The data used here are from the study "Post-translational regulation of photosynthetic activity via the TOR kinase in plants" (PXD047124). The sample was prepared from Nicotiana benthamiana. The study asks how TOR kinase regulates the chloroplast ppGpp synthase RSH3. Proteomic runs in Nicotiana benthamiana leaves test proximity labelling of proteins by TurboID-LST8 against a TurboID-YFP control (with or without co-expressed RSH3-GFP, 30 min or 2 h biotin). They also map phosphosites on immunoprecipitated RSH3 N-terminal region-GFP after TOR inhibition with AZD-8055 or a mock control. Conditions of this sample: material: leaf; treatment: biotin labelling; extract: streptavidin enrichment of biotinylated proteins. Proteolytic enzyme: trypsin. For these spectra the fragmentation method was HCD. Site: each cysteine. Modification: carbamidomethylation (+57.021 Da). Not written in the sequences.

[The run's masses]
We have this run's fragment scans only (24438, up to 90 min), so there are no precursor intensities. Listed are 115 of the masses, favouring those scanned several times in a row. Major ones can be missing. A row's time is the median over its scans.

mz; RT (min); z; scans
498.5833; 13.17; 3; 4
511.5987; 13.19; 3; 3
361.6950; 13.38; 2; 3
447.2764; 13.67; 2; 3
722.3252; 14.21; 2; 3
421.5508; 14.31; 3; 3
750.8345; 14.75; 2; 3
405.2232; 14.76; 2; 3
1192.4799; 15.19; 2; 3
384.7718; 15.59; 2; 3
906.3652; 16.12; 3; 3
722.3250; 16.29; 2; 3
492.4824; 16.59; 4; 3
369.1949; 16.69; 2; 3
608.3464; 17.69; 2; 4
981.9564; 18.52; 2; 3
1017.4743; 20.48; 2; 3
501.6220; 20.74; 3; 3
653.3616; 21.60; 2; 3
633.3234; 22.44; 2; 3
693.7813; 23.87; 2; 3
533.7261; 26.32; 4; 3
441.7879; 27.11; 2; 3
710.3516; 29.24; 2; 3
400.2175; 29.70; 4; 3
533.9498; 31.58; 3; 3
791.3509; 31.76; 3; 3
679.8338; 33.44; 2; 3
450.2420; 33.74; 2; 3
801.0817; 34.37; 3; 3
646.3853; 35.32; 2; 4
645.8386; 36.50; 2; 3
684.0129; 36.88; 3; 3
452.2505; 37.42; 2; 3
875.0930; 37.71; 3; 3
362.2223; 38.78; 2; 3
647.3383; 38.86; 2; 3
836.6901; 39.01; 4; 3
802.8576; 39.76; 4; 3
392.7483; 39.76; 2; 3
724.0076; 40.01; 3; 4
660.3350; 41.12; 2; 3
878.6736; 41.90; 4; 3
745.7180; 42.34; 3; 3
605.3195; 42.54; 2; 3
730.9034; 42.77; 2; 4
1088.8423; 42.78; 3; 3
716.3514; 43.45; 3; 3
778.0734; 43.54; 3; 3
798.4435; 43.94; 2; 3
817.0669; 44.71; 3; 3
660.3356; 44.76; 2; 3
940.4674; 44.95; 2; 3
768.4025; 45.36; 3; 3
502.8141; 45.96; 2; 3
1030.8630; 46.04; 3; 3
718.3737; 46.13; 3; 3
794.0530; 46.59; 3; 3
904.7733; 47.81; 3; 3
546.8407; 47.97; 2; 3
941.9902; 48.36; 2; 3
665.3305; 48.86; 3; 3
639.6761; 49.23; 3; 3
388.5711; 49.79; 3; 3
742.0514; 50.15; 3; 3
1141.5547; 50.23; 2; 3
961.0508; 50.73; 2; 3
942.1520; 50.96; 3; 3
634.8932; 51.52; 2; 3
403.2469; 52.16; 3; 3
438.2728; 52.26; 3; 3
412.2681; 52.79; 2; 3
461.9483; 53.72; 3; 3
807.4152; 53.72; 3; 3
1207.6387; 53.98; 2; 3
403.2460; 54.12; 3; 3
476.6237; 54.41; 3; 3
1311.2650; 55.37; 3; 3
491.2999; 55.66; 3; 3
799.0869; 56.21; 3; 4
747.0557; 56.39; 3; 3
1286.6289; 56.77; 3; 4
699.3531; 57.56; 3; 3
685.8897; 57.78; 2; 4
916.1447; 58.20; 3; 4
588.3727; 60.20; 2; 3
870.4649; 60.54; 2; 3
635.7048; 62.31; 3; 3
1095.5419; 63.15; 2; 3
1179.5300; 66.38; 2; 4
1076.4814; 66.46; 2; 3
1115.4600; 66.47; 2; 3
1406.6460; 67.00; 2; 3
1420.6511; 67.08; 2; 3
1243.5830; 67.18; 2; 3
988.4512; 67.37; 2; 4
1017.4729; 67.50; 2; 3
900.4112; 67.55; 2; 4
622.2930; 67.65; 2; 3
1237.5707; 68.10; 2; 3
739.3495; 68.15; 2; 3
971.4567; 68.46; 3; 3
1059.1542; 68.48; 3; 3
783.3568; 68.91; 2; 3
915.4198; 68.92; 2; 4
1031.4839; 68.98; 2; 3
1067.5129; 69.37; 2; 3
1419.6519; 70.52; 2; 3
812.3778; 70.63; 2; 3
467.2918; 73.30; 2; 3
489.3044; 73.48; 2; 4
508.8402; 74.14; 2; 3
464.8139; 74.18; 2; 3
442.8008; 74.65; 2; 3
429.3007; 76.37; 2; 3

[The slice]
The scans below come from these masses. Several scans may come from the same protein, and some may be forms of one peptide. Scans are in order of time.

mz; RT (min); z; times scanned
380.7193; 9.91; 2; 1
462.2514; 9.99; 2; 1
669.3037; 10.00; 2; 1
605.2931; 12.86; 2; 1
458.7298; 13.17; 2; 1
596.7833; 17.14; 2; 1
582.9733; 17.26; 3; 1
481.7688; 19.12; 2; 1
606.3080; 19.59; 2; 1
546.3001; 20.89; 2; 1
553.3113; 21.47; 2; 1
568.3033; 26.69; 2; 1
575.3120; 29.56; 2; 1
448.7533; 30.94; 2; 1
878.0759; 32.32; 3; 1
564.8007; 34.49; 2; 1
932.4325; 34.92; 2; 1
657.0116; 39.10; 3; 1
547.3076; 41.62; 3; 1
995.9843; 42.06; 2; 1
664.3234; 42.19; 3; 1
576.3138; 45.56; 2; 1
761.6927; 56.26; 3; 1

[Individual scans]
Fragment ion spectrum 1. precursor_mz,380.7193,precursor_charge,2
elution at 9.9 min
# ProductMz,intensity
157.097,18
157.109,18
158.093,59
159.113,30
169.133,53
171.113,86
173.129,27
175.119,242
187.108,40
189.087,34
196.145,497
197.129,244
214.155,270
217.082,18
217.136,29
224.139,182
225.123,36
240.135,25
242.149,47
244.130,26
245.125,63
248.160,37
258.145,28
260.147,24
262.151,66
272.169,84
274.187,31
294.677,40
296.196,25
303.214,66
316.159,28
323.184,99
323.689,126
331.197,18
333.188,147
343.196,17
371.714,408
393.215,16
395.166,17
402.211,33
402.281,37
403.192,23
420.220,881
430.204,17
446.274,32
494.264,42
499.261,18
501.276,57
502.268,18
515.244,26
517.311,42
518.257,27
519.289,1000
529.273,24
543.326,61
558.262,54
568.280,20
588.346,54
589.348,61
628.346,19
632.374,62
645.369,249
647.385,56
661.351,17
Peak identities: 175.12 (y1 +R), 262.15 (y2 +S), 333.19 (y3 +A), 420.22 (y4 +S), 519.29 (y5 +V), 260.15 (y5(2+)), 632.37 (y6 +I), 242.15 (b2 +QI), 157.11 (y1-H2O), 158.09 (y1-NH3), 245.13 (y2-NH3), 316.16 (y3-NH3), 402.21 (y4-H2O), 403.19 (y4-NH3), 501.28 (y5-H2O), 224.14 (b2-H2O), 225.12 (b2-NH3), 214.16 (a2), 371.71 (precursor-H2O(2+)), 159.11 (internal-VS-CO), 187.11 (internal-VS), 240.14 (internal-VSA-H2O), 258.15 (internal-VSA)
Peptide candidates: {"QIVSASR": "very strong, 99%"}
Likely interfering peptide: LGADKVR [z=2] - 171.11 (b2), 274.19 (y2), 402.28 (y3), 517.31 (y4), 588.35 (y5), 645.37 (y6)

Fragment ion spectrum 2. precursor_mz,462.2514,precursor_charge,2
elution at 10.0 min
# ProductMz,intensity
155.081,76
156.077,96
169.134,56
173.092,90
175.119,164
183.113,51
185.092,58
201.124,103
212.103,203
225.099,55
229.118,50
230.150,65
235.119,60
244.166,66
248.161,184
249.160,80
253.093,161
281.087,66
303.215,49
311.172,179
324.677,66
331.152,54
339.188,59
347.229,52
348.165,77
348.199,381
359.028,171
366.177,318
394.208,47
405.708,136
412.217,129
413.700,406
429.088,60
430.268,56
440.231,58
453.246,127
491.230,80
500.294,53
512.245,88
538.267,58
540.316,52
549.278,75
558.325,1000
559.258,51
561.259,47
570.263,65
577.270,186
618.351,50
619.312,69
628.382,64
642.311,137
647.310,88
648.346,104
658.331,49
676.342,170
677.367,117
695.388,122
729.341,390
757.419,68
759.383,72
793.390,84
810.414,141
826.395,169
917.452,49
Peak identities: 248.16 (y2 +TK), 347.23 (y3 +V), 558.33 (y5 +PN), 695.39 (y6 +H), 348.20 (y6(2+)), 810.41 (y7 +D), 405.71 (y7(2+)), 229.12 (b2 +LD), 366.18 (b3 +H), 577.27 (b5 +PN), 676.34 (b6 +V), 230.15 (y2-H2O), 540.32 (y5-H2O), 677.37 (y6-H2O), 339.19 (y6-H2O(2+)), 793.39 (y7-NH3), 348.17 (b3-H2O), 559.26 (b5-H2O), 658.33 (b6-H2O), 759.38 (b7-H2O), 201.12 (a2), 549.28 (a5), 648.35 (a6), 453.25 (precursor-H2O(2+)), 212.10 (internal-PN), 225.10 (internal-DH-CO), 235.12 (internal-HP), 253.09 (internal-DH), 311.17 (internal-PNV), 412.22 (internal-PNVT)
Peptide candidates: {"LDHPNVTK": "very strong, 99%"}

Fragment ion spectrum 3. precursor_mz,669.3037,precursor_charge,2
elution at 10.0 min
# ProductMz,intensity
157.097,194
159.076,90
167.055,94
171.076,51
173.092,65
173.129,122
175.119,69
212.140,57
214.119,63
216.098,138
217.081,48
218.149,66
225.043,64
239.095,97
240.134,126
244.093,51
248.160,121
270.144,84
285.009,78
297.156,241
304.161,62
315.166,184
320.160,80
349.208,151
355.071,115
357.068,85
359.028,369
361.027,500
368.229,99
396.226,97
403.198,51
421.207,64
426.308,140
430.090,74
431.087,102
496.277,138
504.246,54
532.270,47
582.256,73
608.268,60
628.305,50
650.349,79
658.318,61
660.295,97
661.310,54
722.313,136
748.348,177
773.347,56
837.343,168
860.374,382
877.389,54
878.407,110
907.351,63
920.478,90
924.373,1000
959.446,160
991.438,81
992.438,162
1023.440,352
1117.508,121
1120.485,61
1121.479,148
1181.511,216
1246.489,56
Peak identities: 218.15 (y2 +AK), 608.27 (y5 +NM(ox)E), 722.31 (y6 +N), 837.34 (y7 +D), 924.37 (y8 +S), 1023.44 (y9 +V), 1181.51 (y11 +GT), 157.10 (b2 +GV), 214.12 (b3 +G), 315.17 (b4 +T), 658.32 (y6-CH4SO), 773.35 (y7-CH4SO), 860.37 (y8-CH4SO), 907.35 (y8-NH3), 959.45 (y9-CH4SO), 1117.51 (y11-CH4SO), 582.26 (y11-H2O(2+)), 297.16 (b4-H2O), 396.23 (b5-H2O), 660.30 (precursor-H2O(2+))
Peptide candidates: {"GVGTVSDNNM(ox)EAK": "very strong, 99%"}

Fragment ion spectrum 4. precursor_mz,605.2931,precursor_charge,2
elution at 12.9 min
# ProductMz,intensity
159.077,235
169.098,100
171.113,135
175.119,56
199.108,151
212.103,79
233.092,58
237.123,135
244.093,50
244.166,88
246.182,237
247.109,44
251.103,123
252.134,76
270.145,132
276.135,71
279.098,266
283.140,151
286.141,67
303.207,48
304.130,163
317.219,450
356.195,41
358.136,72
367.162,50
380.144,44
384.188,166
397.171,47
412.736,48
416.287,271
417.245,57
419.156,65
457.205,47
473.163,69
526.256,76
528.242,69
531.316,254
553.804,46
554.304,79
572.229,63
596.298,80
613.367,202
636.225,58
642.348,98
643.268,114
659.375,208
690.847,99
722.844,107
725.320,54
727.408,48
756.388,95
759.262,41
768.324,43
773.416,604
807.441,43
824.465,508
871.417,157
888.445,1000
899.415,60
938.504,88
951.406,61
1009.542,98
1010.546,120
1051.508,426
Peak identities: 246.18 (y2 +VK), 317.22 (y3 +A), 416.29 (y4 +V), 531.32 (y5 +D), 659.38 (y6 +Q), 773.42 (y7 +N), 888.45 (y8 +D), 1051.51 (y9 +Y), 526.26 (y9(2+)), 159.08 (b2 +GT), 642.35 (y6-NH3), 756.39 (y7-NH3), 871.42 (y8-NH3), 304.13 (b3-H2O), 419.16 (b4-H2O), 171.11 (internal-VA), 244.09 (internal-QD), 251.10 (internal-YD-CO), 279.10 (internal-YD), 286.14 (internal-DVA), 358.14 (internal-DNQ), 380.14 (internal-TYD), 457.21 (internal-NQDV), 473.16 (internal-DNQD)
Peptide candidates: {"GTYDNQDVAVK": "very strong, 99%"}
Likely interfering peptide: TPANPNPVNGVK [z=2] - 199.11 (b2), 270.15 (b3), 384.19 (b4), 417.25 (y4), 613.37 (y6), 727.41 (y7), 824.47 (y8), 938.50 (y9), 1009.54 (y10)

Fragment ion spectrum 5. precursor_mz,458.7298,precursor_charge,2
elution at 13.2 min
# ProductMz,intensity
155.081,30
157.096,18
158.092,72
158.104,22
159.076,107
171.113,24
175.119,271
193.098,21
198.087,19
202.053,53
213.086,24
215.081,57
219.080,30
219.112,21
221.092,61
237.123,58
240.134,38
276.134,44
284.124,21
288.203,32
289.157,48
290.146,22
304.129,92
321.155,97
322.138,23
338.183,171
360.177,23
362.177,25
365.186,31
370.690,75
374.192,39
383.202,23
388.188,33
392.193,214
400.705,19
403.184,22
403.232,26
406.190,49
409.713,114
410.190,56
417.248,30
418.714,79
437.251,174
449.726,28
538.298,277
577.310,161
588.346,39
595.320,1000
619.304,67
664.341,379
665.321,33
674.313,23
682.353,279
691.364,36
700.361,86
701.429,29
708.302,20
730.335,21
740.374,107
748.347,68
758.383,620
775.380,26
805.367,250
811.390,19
Peak identities: 175.12 (y1 +R), 338.18 (y2 +Y), 437.25 (y3 +V), 538.30 (y4 +T), 595.32 (y5 +G), 758.38 (y6 +Y), 159.08 (b2 +GT), 322.14 (b3 +Y), 158.09 (y1-NH3), 321.16 (y2-NH3), 577.31 (y5-H2O), 289.16 (y5-H2O(2+)), 740.37 (y6-H2O), 370.69 (y6-H2O(2+)), 304.13 (b3-H2O), 449.73 (precursor-H2O(2+)), 193.10 (internal-YG-CO), 221.09 (internal-YG)
Peptide candidates: {"GTYGTVYR": "very strong, 99%"}

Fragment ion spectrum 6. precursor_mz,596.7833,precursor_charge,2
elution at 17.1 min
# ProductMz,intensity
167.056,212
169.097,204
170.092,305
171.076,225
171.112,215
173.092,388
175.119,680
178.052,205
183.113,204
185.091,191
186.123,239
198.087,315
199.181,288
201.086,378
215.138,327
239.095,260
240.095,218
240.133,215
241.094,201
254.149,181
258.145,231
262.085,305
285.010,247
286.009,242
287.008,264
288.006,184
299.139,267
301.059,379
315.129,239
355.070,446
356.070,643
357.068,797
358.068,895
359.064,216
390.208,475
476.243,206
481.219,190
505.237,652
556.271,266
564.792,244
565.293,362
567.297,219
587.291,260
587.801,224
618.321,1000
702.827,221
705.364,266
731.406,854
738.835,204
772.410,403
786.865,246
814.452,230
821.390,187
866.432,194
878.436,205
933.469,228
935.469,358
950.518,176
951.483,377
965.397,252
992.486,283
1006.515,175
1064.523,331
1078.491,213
Peak identities: 175.12 (y1 +R), 390.21 (y3 +TN), 505.24 (y4 +D), 618.32 (y5 +L), 731.41 (y6 +L), 878.44 (y7 +M(ox)), 992.49 (y8 +N), 201.09 (b2 +AE), 315.13 (b3 +N), 173.09 (a2)
Peptide candidates: {"AENM(ox)LLDTNR": "very strong, 99%"}

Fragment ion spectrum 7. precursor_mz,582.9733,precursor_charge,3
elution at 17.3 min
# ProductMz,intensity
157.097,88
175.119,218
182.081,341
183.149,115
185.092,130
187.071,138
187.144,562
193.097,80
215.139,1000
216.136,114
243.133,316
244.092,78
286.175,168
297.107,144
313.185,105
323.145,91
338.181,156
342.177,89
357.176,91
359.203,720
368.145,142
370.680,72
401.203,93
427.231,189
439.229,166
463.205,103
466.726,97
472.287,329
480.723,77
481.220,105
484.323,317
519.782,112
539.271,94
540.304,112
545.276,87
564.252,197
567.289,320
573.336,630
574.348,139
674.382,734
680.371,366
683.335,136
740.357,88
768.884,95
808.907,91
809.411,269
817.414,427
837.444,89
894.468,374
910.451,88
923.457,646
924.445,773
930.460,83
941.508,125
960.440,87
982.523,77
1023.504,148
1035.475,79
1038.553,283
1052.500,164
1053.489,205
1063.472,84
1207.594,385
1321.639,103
Peak identities: 175.12 (y1 +R), 359.20 (y3 +PS), 472.29 (y4 +L), 573.34 (y5 +T), 674.38 (y6 +T), 837.44 (y7 +Y), 894.47 (y8 +G), 1023.50 (y9 +E), 1207.59 (y11 +PS), 1321.64 (y12 +N), 768.88 (y14(2+) +SK), 817.41 (y15(2+) +P), 545.28 (y15(3+)), 910.45 (b9), 342.18 (y3-NH3), 439.23 (y8-NH3(2+)), 808.91 (y15-NH3(2+)), 183.15 (a2), 313.19 (internal-PSK), 427.23 (internal-PSKN)
Peptide candidates: {"IPSKNPSEGYTTLPSR": "very strong, 99%"}

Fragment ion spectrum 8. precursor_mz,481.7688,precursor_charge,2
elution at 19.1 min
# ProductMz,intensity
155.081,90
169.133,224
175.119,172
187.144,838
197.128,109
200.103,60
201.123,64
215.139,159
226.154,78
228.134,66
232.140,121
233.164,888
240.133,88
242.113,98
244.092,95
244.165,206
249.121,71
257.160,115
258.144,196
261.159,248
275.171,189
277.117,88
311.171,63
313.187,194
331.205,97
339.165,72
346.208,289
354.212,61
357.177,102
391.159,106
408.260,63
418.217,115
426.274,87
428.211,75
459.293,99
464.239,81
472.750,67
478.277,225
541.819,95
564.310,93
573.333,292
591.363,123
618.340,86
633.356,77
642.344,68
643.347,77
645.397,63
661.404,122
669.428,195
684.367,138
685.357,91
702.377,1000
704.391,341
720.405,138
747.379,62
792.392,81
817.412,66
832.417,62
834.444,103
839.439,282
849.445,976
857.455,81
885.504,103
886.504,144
Peak identities: 275.17 (y2 +QK), 346.21 (y3 +A), 459.29 (y4 +L), 573.33 (y5 +N), 702.38 (y6 +E), 849.45 (y7 +F), 261.16 (b2 +IF), 257.16 (y2-H2O), 258.14 (y2-NH3), 684.37 (y6-H2O), 832.42 (y7-NH3), 233.16 (a2), 200.10 (internal-AQ), 228.13 (internal-NL), 244.09 (internal-EN), 249.12 (internal-FE-CO), 277.12 (internal-FE), 313.19 (internal-LAQ), 339.17 (internal-ENL-H2O), 357.18 (internal-ENL), 391.16 (internal-FEN), 428.21 (internal-ENLA)
Peptide candidates: {"IFENLAQK": "very strong, 99%"}
Likely interfering peptide: QNELFVGR [z=2] - 175.12 (y1), 232.14 (y2), 478.28 (y4), 591.36 (y5), 720.41 (y6), 834.44 (y7)

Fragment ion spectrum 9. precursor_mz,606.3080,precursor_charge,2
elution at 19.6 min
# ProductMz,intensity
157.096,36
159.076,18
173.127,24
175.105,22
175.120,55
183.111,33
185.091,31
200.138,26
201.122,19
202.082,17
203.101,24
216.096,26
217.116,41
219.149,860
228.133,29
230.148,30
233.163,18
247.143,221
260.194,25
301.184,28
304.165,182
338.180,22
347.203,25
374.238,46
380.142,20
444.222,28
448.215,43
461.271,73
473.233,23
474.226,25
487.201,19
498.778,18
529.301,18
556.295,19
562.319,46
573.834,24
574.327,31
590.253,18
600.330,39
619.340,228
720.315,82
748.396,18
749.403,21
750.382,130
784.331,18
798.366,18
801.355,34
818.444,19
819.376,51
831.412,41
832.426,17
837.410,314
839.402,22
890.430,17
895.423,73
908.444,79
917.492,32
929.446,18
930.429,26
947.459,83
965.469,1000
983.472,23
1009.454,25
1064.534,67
Peak identities: 260.19 (y2 +LK), 374.24 (y3 +N), 461.27 (y4 +S), 562.32 (y5 +T), 619.34 (y6 +G), 750.38 (y7 +M), 837.41 (y8 +S), 908.44 (y9 +A), 965.47 (y10 +G), 1064.53 (y11 +V), 247.14 (b2 +FV), 304.17 (b3 +G), 890.43 (y9-H2O), 947.46 (y10-H2O), 474.23 (y10-H2O(2+)), 444.22 (b5-H2O), 219.15 (a2), 157.10 (internal-VG), 159.08 (internal-AS), 200.14 (internal-NL-CO), 202.08 (internal-SN), 216.10 (internal-GAS), 228.13 (internal-NL)
Peptide candidates: {"FVGASMGTSNLK": "very strong, 99%"}

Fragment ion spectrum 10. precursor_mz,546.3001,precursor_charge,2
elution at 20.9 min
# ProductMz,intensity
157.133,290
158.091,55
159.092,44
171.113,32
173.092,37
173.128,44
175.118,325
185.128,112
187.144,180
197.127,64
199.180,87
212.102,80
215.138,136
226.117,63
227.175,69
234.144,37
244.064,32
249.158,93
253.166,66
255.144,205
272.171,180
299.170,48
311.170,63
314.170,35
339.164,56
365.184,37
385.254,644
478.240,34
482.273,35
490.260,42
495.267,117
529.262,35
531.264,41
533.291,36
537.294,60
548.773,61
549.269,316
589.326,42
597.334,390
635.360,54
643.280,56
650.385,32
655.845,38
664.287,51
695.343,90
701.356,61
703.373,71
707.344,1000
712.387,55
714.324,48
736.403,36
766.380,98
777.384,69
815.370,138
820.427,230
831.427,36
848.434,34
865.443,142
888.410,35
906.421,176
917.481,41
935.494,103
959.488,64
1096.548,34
Peak identities: 175.12 (y1 +R), 272.17 (y2 +P), 385.25 (y3 +I), 597.33 (y5 +PD), 299.17 (y5(2+)), 339.16 (b3 +(pyro)-QNL), 495.27 (b4 +R), 707.34 (b6 +PD), 820.43 (b7 +I), 917.48 (b8 +P), 158.09 (y1-NH3), 255.14 (y2-NH3), 482.27 (y4-H2O), 736.40 (y6-NH3), 478.24 (b4-NH3), 311.17 (a3), 537.29 (precursor-H2O(2+))
Peptide candidates: {"(pyro)-QNLRPDIPR": "very strong, 99%"}
Likely interfering peptide: TLITLHQQGEQITR [z=3] - 215.14 (b2), 703.37 (y6), 831.43 (y7), 959.49 (y8), 1096.55 (y9)

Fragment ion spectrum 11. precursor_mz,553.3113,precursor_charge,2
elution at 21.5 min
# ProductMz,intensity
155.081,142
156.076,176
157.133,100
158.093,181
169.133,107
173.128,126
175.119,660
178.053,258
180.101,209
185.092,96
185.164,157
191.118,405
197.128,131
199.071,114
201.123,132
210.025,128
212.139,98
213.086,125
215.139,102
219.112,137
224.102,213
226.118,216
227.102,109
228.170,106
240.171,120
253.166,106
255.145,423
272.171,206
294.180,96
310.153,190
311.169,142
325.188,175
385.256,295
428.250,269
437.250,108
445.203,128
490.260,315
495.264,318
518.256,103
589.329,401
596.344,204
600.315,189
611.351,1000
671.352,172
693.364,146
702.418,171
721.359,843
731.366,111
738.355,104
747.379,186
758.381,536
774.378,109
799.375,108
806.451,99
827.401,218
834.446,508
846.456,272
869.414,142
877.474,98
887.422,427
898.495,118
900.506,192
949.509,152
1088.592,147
Peak identities: 175.12 (y1 +R), 272.17 (y2 +P), 385.26 (y3 +I), 611.35 (y5 +PE), 495.26 (b4), 721.36 (b6 +PE), 834.45 (b7 +I), 158.09 (y1-NH3), 255.15 (y2-NH3), 311.17 (a3), 693.36 (a6), 806.45 (a7)
Peptide candidates: {"(pyro)-QNLRPEIPR": "very strong, 98%"}

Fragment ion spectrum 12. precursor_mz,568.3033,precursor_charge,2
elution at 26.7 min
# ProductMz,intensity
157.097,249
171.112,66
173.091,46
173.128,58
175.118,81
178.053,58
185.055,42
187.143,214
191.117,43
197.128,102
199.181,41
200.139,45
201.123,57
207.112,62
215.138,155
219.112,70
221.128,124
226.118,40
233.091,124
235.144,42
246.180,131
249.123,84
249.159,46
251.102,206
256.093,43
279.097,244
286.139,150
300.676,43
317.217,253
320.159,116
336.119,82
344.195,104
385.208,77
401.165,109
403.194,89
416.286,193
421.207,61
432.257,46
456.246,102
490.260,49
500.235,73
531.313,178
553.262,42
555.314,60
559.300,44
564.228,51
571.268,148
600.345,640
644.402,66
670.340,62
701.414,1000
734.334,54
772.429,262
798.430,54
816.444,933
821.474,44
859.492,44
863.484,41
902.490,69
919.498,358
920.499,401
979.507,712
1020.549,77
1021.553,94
Peak identities: 246.18 (y2 +VK), 317.22 (y3 +A), 416.29 (y4 +V), 531.31 (y5 +D), 644.40 (y6 +L), 701.41 (y7 +G), 816.44 (y8 +D), 979.51 (y9 +Y), 490.26 (y9(2+)), 157.10 (b2 +GV), 320.16 (b3 +Y), 798.43 (y8-H2O), 559.30 (precursor-H2O(2+)), 171.11 (internal-GL), 251.10 (internal-YD-CO), 279.10 (internal-YD), 286.14 (internal-DGL), 336.12 (internal-YDG), 385.21 (internal-GLDV), 401.17 (internal-DGLD)
Peptide candidates: {"GVYDGLDVAVK": "very strong, 99%"}
Likely interfering peptide: ITFATPAGLSR [z=2] - 175.12 (y1), 215.14 (b2), 432.26 (y4), 600.35 (y6), 772.43 (y8), 919.50 (y9), 1020.55 (y10)

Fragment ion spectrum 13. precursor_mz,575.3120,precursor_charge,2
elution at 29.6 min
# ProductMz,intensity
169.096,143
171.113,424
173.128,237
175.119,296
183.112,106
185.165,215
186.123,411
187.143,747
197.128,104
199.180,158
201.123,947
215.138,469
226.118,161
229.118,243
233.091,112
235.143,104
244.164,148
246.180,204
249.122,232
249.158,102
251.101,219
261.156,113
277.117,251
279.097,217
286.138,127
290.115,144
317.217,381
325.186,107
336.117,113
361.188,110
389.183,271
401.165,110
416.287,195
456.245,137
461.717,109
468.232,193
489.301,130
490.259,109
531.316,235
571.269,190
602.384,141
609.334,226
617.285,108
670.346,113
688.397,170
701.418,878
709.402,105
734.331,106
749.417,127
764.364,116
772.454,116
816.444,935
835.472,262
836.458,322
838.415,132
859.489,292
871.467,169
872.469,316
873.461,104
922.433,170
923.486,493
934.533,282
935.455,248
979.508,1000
Peak identities: 246.18 (y2 +VK), 317.22 (y3 +A), 416.29 (y4 +V), 531.32 (y5 +D), 701.42 (y7 +GL), 816.44 (y8 +D), 979.51 (y9 +Y), 490.26 (y9(2+)), 171.11 (b2 +GI), 734.33 (b7), 286.14 (internal-DGL), 336.12 (internal-YDG), 401.17 (internal-DGLD)
Peptide candidates: {"GIYDGLDVAVK": "very strong, 99%"}

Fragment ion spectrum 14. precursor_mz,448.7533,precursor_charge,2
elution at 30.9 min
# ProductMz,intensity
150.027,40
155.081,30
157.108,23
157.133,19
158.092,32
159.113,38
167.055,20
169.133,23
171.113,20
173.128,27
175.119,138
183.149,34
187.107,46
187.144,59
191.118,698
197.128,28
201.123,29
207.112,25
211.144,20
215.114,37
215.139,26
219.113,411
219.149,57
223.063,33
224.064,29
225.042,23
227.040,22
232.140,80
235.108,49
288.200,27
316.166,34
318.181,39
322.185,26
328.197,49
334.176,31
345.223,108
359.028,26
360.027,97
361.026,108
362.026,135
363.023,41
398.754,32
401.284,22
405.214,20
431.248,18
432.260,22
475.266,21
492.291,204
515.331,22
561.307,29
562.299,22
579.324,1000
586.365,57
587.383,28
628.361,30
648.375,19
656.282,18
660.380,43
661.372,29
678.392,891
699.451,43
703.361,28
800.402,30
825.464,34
Peak identities: 175.12 (y1 +R), 232.14 (y2 +G), 345.22 (y3 +L), 492.29 (y4 +F), 579.32 (y5 +S), 678.39 (y6 +V), 825.46 (y7 +F), 219.11 (b2 +AF), 318.18 (b3 +V), 405.21 (b4 +S), 157.11 (y1-H2O), 158.09 (y1-NH3), 215.11 (y2-NH3), 328.20 (y3-NH3), 475.27 (y4-NH3), 562.30 (y5-NH3), 660.38 (y6-H2O), 661.37 (y6-NH3), 191.12 (a2), 159.11 (internal-VS-CO), 171.11 (internal-LG), 187.11 (internal-VS), 207.11 (internal-SF-CO), 235.11 (internal-SF), 316.17 (internal-FVS-H2O), 334.18 (internal-FVS)
Peptide candidates: {"AFVSFLGR": "very strong, 99%"}

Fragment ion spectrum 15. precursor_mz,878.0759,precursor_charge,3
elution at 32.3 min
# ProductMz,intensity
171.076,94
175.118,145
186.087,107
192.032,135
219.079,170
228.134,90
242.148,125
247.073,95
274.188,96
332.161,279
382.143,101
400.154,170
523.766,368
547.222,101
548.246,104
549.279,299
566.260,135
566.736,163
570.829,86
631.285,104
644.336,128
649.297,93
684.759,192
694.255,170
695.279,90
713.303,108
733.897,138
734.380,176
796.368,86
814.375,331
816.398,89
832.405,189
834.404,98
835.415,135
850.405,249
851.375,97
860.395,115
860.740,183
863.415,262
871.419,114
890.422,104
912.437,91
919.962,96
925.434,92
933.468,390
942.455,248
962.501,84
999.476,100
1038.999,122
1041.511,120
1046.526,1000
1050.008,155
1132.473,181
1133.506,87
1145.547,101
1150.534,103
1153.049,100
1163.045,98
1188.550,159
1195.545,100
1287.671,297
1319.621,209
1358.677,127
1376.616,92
Peak identities: 175.12 (y1 +R), 549.28 (y4 +PYN), 734.38 (y6 +GK), 962.50 (y8 +LD), 1287.67 (y11 +PEV), 644.34 (y11(2+)), 863.42 (y15(2+)), 919.96 (y16(2+) +L), 247.07 (b2 +DM), 832.41 (y7-NH3), 219.08 (a2)
Peptide candidates: {"DMTGETGTLGYM(ox)APEVLDGKPYNR isolated at M+1": "strong, 90%"}

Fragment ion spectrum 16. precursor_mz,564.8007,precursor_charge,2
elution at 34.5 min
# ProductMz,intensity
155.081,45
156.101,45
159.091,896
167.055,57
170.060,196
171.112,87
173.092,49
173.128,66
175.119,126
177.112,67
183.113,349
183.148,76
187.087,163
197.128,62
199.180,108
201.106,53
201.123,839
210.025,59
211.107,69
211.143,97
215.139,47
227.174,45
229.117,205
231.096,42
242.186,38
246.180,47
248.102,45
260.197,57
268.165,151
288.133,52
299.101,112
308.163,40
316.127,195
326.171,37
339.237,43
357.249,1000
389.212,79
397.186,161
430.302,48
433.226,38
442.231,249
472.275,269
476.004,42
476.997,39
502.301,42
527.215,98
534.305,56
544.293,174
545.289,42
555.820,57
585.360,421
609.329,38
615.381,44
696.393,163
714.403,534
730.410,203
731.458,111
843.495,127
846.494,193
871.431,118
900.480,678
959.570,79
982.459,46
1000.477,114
Peak identities: 260.20 (y2 +LK), 357.25 (y3 +P), 472.28 (y4 +D), 585.36 (y5 +I), 714.40 (y6 +E), 900.48 (y7 +W), 229.12 (b2 +EV), 242.19 (y2-H2O), 339.24 (y3-H2O), 696.39 (y6-H2O), 442.23 (y7-NH3(2+)), 211.11 (b2-H2O), 397.19 (b3-H2O), 201.12 (a2), 183.15 (internal-PL-CO), 211.14 (internal-PL), 288.13 (internal-WE-CO), 316.13 (internal-WE), 326.17 (internal-IDP), 159.09 (immonium W)
Peptide candidates: {"EVWEIDPLK": "very strong, 99%"}

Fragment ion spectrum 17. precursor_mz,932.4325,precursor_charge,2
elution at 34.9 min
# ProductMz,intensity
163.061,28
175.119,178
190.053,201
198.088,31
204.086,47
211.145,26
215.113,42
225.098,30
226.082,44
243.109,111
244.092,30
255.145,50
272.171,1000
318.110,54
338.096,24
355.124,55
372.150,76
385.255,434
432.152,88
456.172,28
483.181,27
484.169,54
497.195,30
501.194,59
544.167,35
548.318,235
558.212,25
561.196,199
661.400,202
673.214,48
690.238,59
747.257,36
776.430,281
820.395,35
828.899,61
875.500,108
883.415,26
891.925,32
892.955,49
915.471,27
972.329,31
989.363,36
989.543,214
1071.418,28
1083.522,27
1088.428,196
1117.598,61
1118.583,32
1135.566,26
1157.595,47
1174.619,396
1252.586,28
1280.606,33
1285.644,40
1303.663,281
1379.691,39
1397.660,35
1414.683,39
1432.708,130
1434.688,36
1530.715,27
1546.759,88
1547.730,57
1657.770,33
Peak identities: 175.12 (y1 +R), 272.17 (y2 +P), 385.26 (y3 +I), 548.32 (y4 +Y), 661.40 (y5 +L), 776.43 (y6 +D), 875.50 (y7 +V), 989.54 (y8 +N), 1117.60 (y9 +Q), 1174.62 (y10 +G), 1303.66 (y11 +E), 1432.71 (y12 +E), 1546.76 (y13 +N), 190.05 (b1 +(ac)-M(ox)), 318.11 (b2 +Q), 432.15 (b3 +N), 561.20 (b4 +E), 690.24 (b5 +E), 747.26 (b6 +G), 989.36 (b8 +QN), 1088.43 (b9 +V), 255.15 (y2-NH3), 1157.60 (y10-NH3), 1285.64 (y11-H2O), 1414.68 (y12-H2O), 1657.77 (y14-NH3), 828.90 (y14-H2O(2+)), 497.20 (b4-CH4SO), 544.17 (b4-NH3), 673.21 (b5-NH3), 972.33 (b8-NH3), 211.15 (internal-IP), 215.11 (internal-QN-CO), 226.08 (internal-NE-H2O), 243.11 (internal-QN), 244.09 (internal-NE), 372.15 (internal-QNE), 501.19 (internal-QNEE)
Peptide candidates: {"(ac)-M(ox)QNEEGQNVDLYIPR": "very strong, 99%"}

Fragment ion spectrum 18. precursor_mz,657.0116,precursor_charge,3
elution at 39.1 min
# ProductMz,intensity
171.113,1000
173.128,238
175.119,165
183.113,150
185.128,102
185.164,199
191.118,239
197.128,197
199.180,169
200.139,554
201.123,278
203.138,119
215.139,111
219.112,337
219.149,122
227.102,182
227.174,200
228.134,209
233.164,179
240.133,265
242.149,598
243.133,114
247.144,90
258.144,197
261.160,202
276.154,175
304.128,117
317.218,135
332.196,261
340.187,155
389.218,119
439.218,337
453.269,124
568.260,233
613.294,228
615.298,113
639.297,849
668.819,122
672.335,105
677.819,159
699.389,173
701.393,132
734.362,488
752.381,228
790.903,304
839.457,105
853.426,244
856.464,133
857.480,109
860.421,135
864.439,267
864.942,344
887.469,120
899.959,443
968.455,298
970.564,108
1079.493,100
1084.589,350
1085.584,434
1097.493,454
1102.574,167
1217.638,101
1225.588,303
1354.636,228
Peak identities: 276.15 (y2 +EK), 439.22 (y3 +Y), 568.26 (y4 +E), 639.30 (y5 +A), 752.38 (y6 +I), 853.43 (y7 +T), 968.46 (y8 +D), 1097.49 (y9 +E), 1225.59 (y10 +K), 613.29 (y10(2+)), 1354.64 (y11 +E), 677.82 (y11(2+)), 734.36 (y12(2+) +L), 790.90 (y13(2+) +L), 864.44 (y14(2+) +F), 899.96 (y15(2+) +A), 171.11 (b2 +GL), 242.15 (b3 +A), 389.22 (b4 +F), 1217.64 (b11), 258.14 (y2-H2O), 1079.49 (y9-H2O), 668.82 (y11-H2O(2+)), 185.13 (internal-LA), 191.12 (internal-AF-CO), 197.13 (internal-TI-H2O), 199.18 (internal-LL-CO), 215.14 (internal-TI), 219.11 (internal-AF), 227.17 (internal-LL), 233.16 (internal-FL-CO), 243.13 (internal-LE), 261.16 (internal-FL), 332.20 (internal-LAF), 864.94 (y14(2+) 13C)
Peptide candidates: {"GLAFLLEKEDTIAEYEK": "very strong, 99%"}

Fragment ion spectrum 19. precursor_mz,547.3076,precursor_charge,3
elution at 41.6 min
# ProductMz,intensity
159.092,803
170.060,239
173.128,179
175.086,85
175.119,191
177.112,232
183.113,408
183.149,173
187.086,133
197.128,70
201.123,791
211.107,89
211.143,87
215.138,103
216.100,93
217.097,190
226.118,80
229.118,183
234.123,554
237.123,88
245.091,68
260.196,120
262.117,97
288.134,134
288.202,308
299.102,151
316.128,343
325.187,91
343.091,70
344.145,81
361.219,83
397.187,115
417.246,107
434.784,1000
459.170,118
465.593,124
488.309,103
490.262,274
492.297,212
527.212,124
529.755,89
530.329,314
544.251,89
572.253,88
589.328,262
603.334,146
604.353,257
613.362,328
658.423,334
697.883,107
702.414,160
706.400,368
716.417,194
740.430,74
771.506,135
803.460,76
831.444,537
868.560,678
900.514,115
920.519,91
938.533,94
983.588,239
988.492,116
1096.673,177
Against scan 16, this peptide measures about 511.31 Da heavier. Recurring here: scan 16's b2. Moved by the same mass: that scan's y2 to 771.51 (y6 here), y3 to 868.56 (y7 here), y4 to 983.59 (y8 here), y5 to 1096.67 (y9 here).
Peak identities: 175.12 (y1 +R), 288.20 (y2 +I), 417.25 (y3 +E), 530.33 (y4 +L), 658.42 (y5 +K), 771.51 (y6 +L), 868.56 (y7 +P), 434.78 (y7(2+)), 983.59 (y8 +D), 492.30 (y8(2+)), 1096.67 (y9 +I), 613.36 (y10(2+) +E), 706.40 (y11(2+) +W), 229.12 (b2 +EV), 604.35 (y10-H2O(2+)), 697.88 (y11-NH3(2+)), 211.11 (b2-H2O), 397.19 (b3-H2O), 603.33 (b10-H2O(2+)), 201.12 (a2), 183.15 (internal-PL-CO), 211.14 (internal-PL), 288.13 (internal-WE-CO), 316.13 (internal-WE), 159.09 (immonium W)
Peptide candidates: {"EVWEIDPLKLEIR": "very strong, 99%"}
Likely interfering peptide: KVPQVSTPTLVEVSR [z=3] - 361.22 (y3), 490.26 (y4), 589.33 (y5), 702.41 (y6), 740.43 (b7), 803.46 (y7), 900.51 (y8), 938.53 (b9)

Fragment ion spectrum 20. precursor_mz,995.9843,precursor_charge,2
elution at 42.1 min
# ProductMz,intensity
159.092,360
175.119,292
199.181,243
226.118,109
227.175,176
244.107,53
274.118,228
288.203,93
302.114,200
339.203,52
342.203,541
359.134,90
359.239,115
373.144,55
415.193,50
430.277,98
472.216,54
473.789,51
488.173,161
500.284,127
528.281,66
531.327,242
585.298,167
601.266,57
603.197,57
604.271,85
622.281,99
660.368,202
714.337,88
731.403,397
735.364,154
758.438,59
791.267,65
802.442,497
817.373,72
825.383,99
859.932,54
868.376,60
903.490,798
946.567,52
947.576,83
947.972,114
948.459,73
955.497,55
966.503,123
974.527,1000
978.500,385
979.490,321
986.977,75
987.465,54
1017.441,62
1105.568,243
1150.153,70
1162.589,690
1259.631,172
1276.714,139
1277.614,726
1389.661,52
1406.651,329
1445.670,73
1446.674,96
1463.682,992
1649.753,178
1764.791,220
Peak identities: 175.12 (y1 +R), 288.20 (y2 +L), 359.24 (y3 +A), 430.28 (y4 +A), 531.33 (y5 +T), 660.37 (y6 +E), 731.40 (y7 +A), 802.44 (y8 +A), 903.49 (y9 +T), 974.53 (y10 +A), 1105.57 (y11 +M), 1162.59 (y12 +G), 1277.61 (y13 +D), 1406.65 (y14 +E), 1463.68 (y15 +G), 1649.75 (y16 +W), 825.38 (y16(2+)), 1764.79 (y17 +D), 227.18 (b2 +LL), 342.20 (b3 +D), 528.28 (b4 +W), 585.30 (b5 +G), 1017.44 (b9), 1445.67 (y15-H2O), 868.38 (b8-H2O), 199.18 (a2), 500.28 (a4), 986.98 (precursor-H2O(2+)), 987.47 (precursor-NH3(2+)), 244.11 (internal-WG), 274.12 (internal-DW-CO), 302.11 (internal-DW), 359.13 (internal-DWG), 472.22 (internal-LDWG), 159.09 (immonium W), 1446.67 (y15-H2O 13C)
Peptide candidates: {"LLDWGEDGMATAAETAALR": "very strong, 99%"}

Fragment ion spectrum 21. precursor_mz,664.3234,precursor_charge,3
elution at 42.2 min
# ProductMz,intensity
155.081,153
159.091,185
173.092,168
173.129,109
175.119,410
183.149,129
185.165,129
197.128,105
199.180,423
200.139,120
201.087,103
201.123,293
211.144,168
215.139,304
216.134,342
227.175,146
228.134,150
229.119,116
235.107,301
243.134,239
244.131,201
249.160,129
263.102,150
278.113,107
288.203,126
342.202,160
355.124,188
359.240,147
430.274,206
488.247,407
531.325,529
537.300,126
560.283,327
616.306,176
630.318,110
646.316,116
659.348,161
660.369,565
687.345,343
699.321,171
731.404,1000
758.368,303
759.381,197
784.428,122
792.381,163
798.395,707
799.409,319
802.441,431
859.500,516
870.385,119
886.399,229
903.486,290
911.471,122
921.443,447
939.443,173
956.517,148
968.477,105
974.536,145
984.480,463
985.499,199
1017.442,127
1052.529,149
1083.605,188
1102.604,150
Same neutral mass as scan 20, in a different charge state and at about the same time. Shared peaks include scan 20's y3, y4, y5, y6, y7, y8, y9 and y10.
Peak identities: 175.12 (y1 +R), 288.20 (y2 +L), 359.24 (y3 +A), 430.27 (y4 +A), 531.33 (y5 +T), 660.37 (y6 +E), 731.40 (y7 +A), 802.44 (y8 +A), 903.49 (y9 +T), 974.54 (y10 +A), 939.44 (y18(2+)), 227.18 (b2 +LL), 342.20 (b3 +D), 886.40 (b8), 1017.44 (b9 +M), 784.43 (y8-H2O), 956.52 (y10-H2O), 630.32 (y13-H2O(2+)), 199.18 (a2), 244.13 (internal-ATA), 159.09 (immonium W)
Peptide candidates: {"LLDWGEDGMATAAETAALR": "very strong, 99%"}

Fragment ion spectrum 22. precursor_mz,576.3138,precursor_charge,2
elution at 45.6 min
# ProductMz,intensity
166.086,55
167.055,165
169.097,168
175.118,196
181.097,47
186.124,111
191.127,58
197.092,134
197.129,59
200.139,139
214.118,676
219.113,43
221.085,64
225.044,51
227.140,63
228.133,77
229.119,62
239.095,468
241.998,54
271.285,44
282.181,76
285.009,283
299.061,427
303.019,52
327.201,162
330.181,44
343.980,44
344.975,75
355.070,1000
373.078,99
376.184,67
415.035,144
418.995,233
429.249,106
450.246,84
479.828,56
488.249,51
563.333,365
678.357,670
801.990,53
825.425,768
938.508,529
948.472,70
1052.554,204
Peak identities: 175.12 (y1 +R), 450.25 (y3 +FQ), 563.33 (y4 +L), 678.36 (y5 +D), 825.43 (y6 +F), 938.51 (y7 +L), 1052.55 (y8 +N), 214.12 (b2 +VN), 327.20 (b3 +L), 197.09 (b2-NH3), 186.12 (a2), 200.14 (internal-NL-CO), 228.13 (internal-NL), 229.12 (internal-DL), 376.18 (internal-LFD)
Peptide candidates: {"VNLFDLFQR": "very strong, 99%"}

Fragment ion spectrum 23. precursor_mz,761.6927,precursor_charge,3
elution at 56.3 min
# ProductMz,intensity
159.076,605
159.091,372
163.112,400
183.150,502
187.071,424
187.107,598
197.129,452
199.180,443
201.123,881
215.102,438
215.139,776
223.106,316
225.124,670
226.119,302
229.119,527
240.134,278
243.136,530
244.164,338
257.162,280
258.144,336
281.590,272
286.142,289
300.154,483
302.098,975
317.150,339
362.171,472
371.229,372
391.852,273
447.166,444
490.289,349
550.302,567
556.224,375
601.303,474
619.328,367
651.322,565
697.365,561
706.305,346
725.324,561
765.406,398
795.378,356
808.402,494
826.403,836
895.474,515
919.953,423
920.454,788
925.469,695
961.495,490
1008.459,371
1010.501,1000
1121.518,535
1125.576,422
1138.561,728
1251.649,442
Peak identities: 490.29 (y4), 619.33 (y5 +E), 895.47 (y7 +YI), 1010.50 (y8 +D), 1138.56 (y9 +Q), 1251.65 (y10 +I), 826.40 (y14(2+)), 187.07 (b2 +DA), 302.10 (b3 +D), 258.14 (y2-H2O), 371.23 (y3-H2O), 159.08 (a2), 300.15 (internal-ADI)
Peptide candidates: {"DADISEEAAEIQDYIETLEK isolated at M+1": "strong, 90%"}

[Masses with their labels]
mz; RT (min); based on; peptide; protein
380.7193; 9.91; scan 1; QIVSASR; Guanine nucleotide-binding protein subunit beta-like protein (A0A1U7WN71)
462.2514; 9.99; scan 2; LDHPNVTK; HT1
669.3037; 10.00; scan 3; GVGTVSDNNM(ox)EAK; HT1
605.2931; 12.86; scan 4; GTYDNQDVAVK; HT1
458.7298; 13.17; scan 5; GTYGTVYR; HT1
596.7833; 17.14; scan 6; AENM(ox)LLDTNR; HT1
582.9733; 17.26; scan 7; IPSKNPSEGYTTLPSR; HT1
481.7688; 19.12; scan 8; IFENLAQK; E3 ubiquitin-protein ligase UBR7 (A0A1U7VX30)
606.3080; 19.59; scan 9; FVGASMGTSNLK; HT1
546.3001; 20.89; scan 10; (pyro)-QNLRPDIPR; HT1
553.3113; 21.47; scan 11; (pyro)-QNLRPEIPR; a variant or close relative of HT1
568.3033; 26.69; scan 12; GVYDGLDVAVK; a variant or close relative of HT1
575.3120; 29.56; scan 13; GIYDGLDVAVK; a variant or close relative of HT1
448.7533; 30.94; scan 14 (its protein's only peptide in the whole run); AFVSFLGR; Uncharacterized protein LOC104248565 (A0A1U7YWL7) (rests on one peptide)
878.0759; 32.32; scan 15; DMTGETGTLGYM(ox)APEVLDGKPYNR isolated at M+1; HT1
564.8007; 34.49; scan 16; EVWEIDPLK; HT1
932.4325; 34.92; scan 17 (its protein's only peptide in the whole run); (ac)-M(ox)QNEEGQNVDLYIPR; 40S ribosomal protein S21 (A0A1U7X6M8) (rests on one peptide)
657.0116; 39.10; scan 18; GLAFLLEKEDTIAEYEK; E3 ubiquitin-protein ligase UBR7 (A0A1U7VX30)
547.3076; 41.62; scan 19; EVWEIDPLKLEIR; HT1
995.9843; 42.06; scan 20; LLDWGEDGMATAAETAALR; HT1
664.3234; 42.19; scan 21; LLDWGEDGMATAAETAALR; HT1
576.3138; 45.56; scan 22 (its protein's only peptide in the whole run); VNLFDLFQR; Sugar transporter ERD6-like 7 (A0A1U7WT58) (rests on one peptide)
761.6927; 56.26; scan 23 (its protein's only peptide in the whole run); DADISEEAAEIQDYIETLEK isolated at M+1; Sugar transporter ERD6-like 7 (A0A1U7WT58) (rests on one peptide)

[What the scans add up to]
- Scans 2, 3, 4, 5, 6, 7, 9, 10, 11, 12, 13, 15, 16, 19, 20 and 21: 15 peptides of non-specific serine/threonine protein kinase (HT1, A0A1P8SF02, Nicotiana benthamiana) or of its close relatives.
- Scans 8 and 18: 2 peptides of E3 ubiquitin-protein ligase UBR7 (LOC104217874, A0A1U7VX30, Nicotiana sylvestris). These scans cover residues 323-339 and 400-407 of its 412 residues.
- Scans 22 and 23: 2 peptides of Sugar transporter ERD6-like 7 (LOC104226993, A0A1U7WT58, Nicotiana sylvestris). These scans cover residues 246-265 and 269-277 of its 483 residues.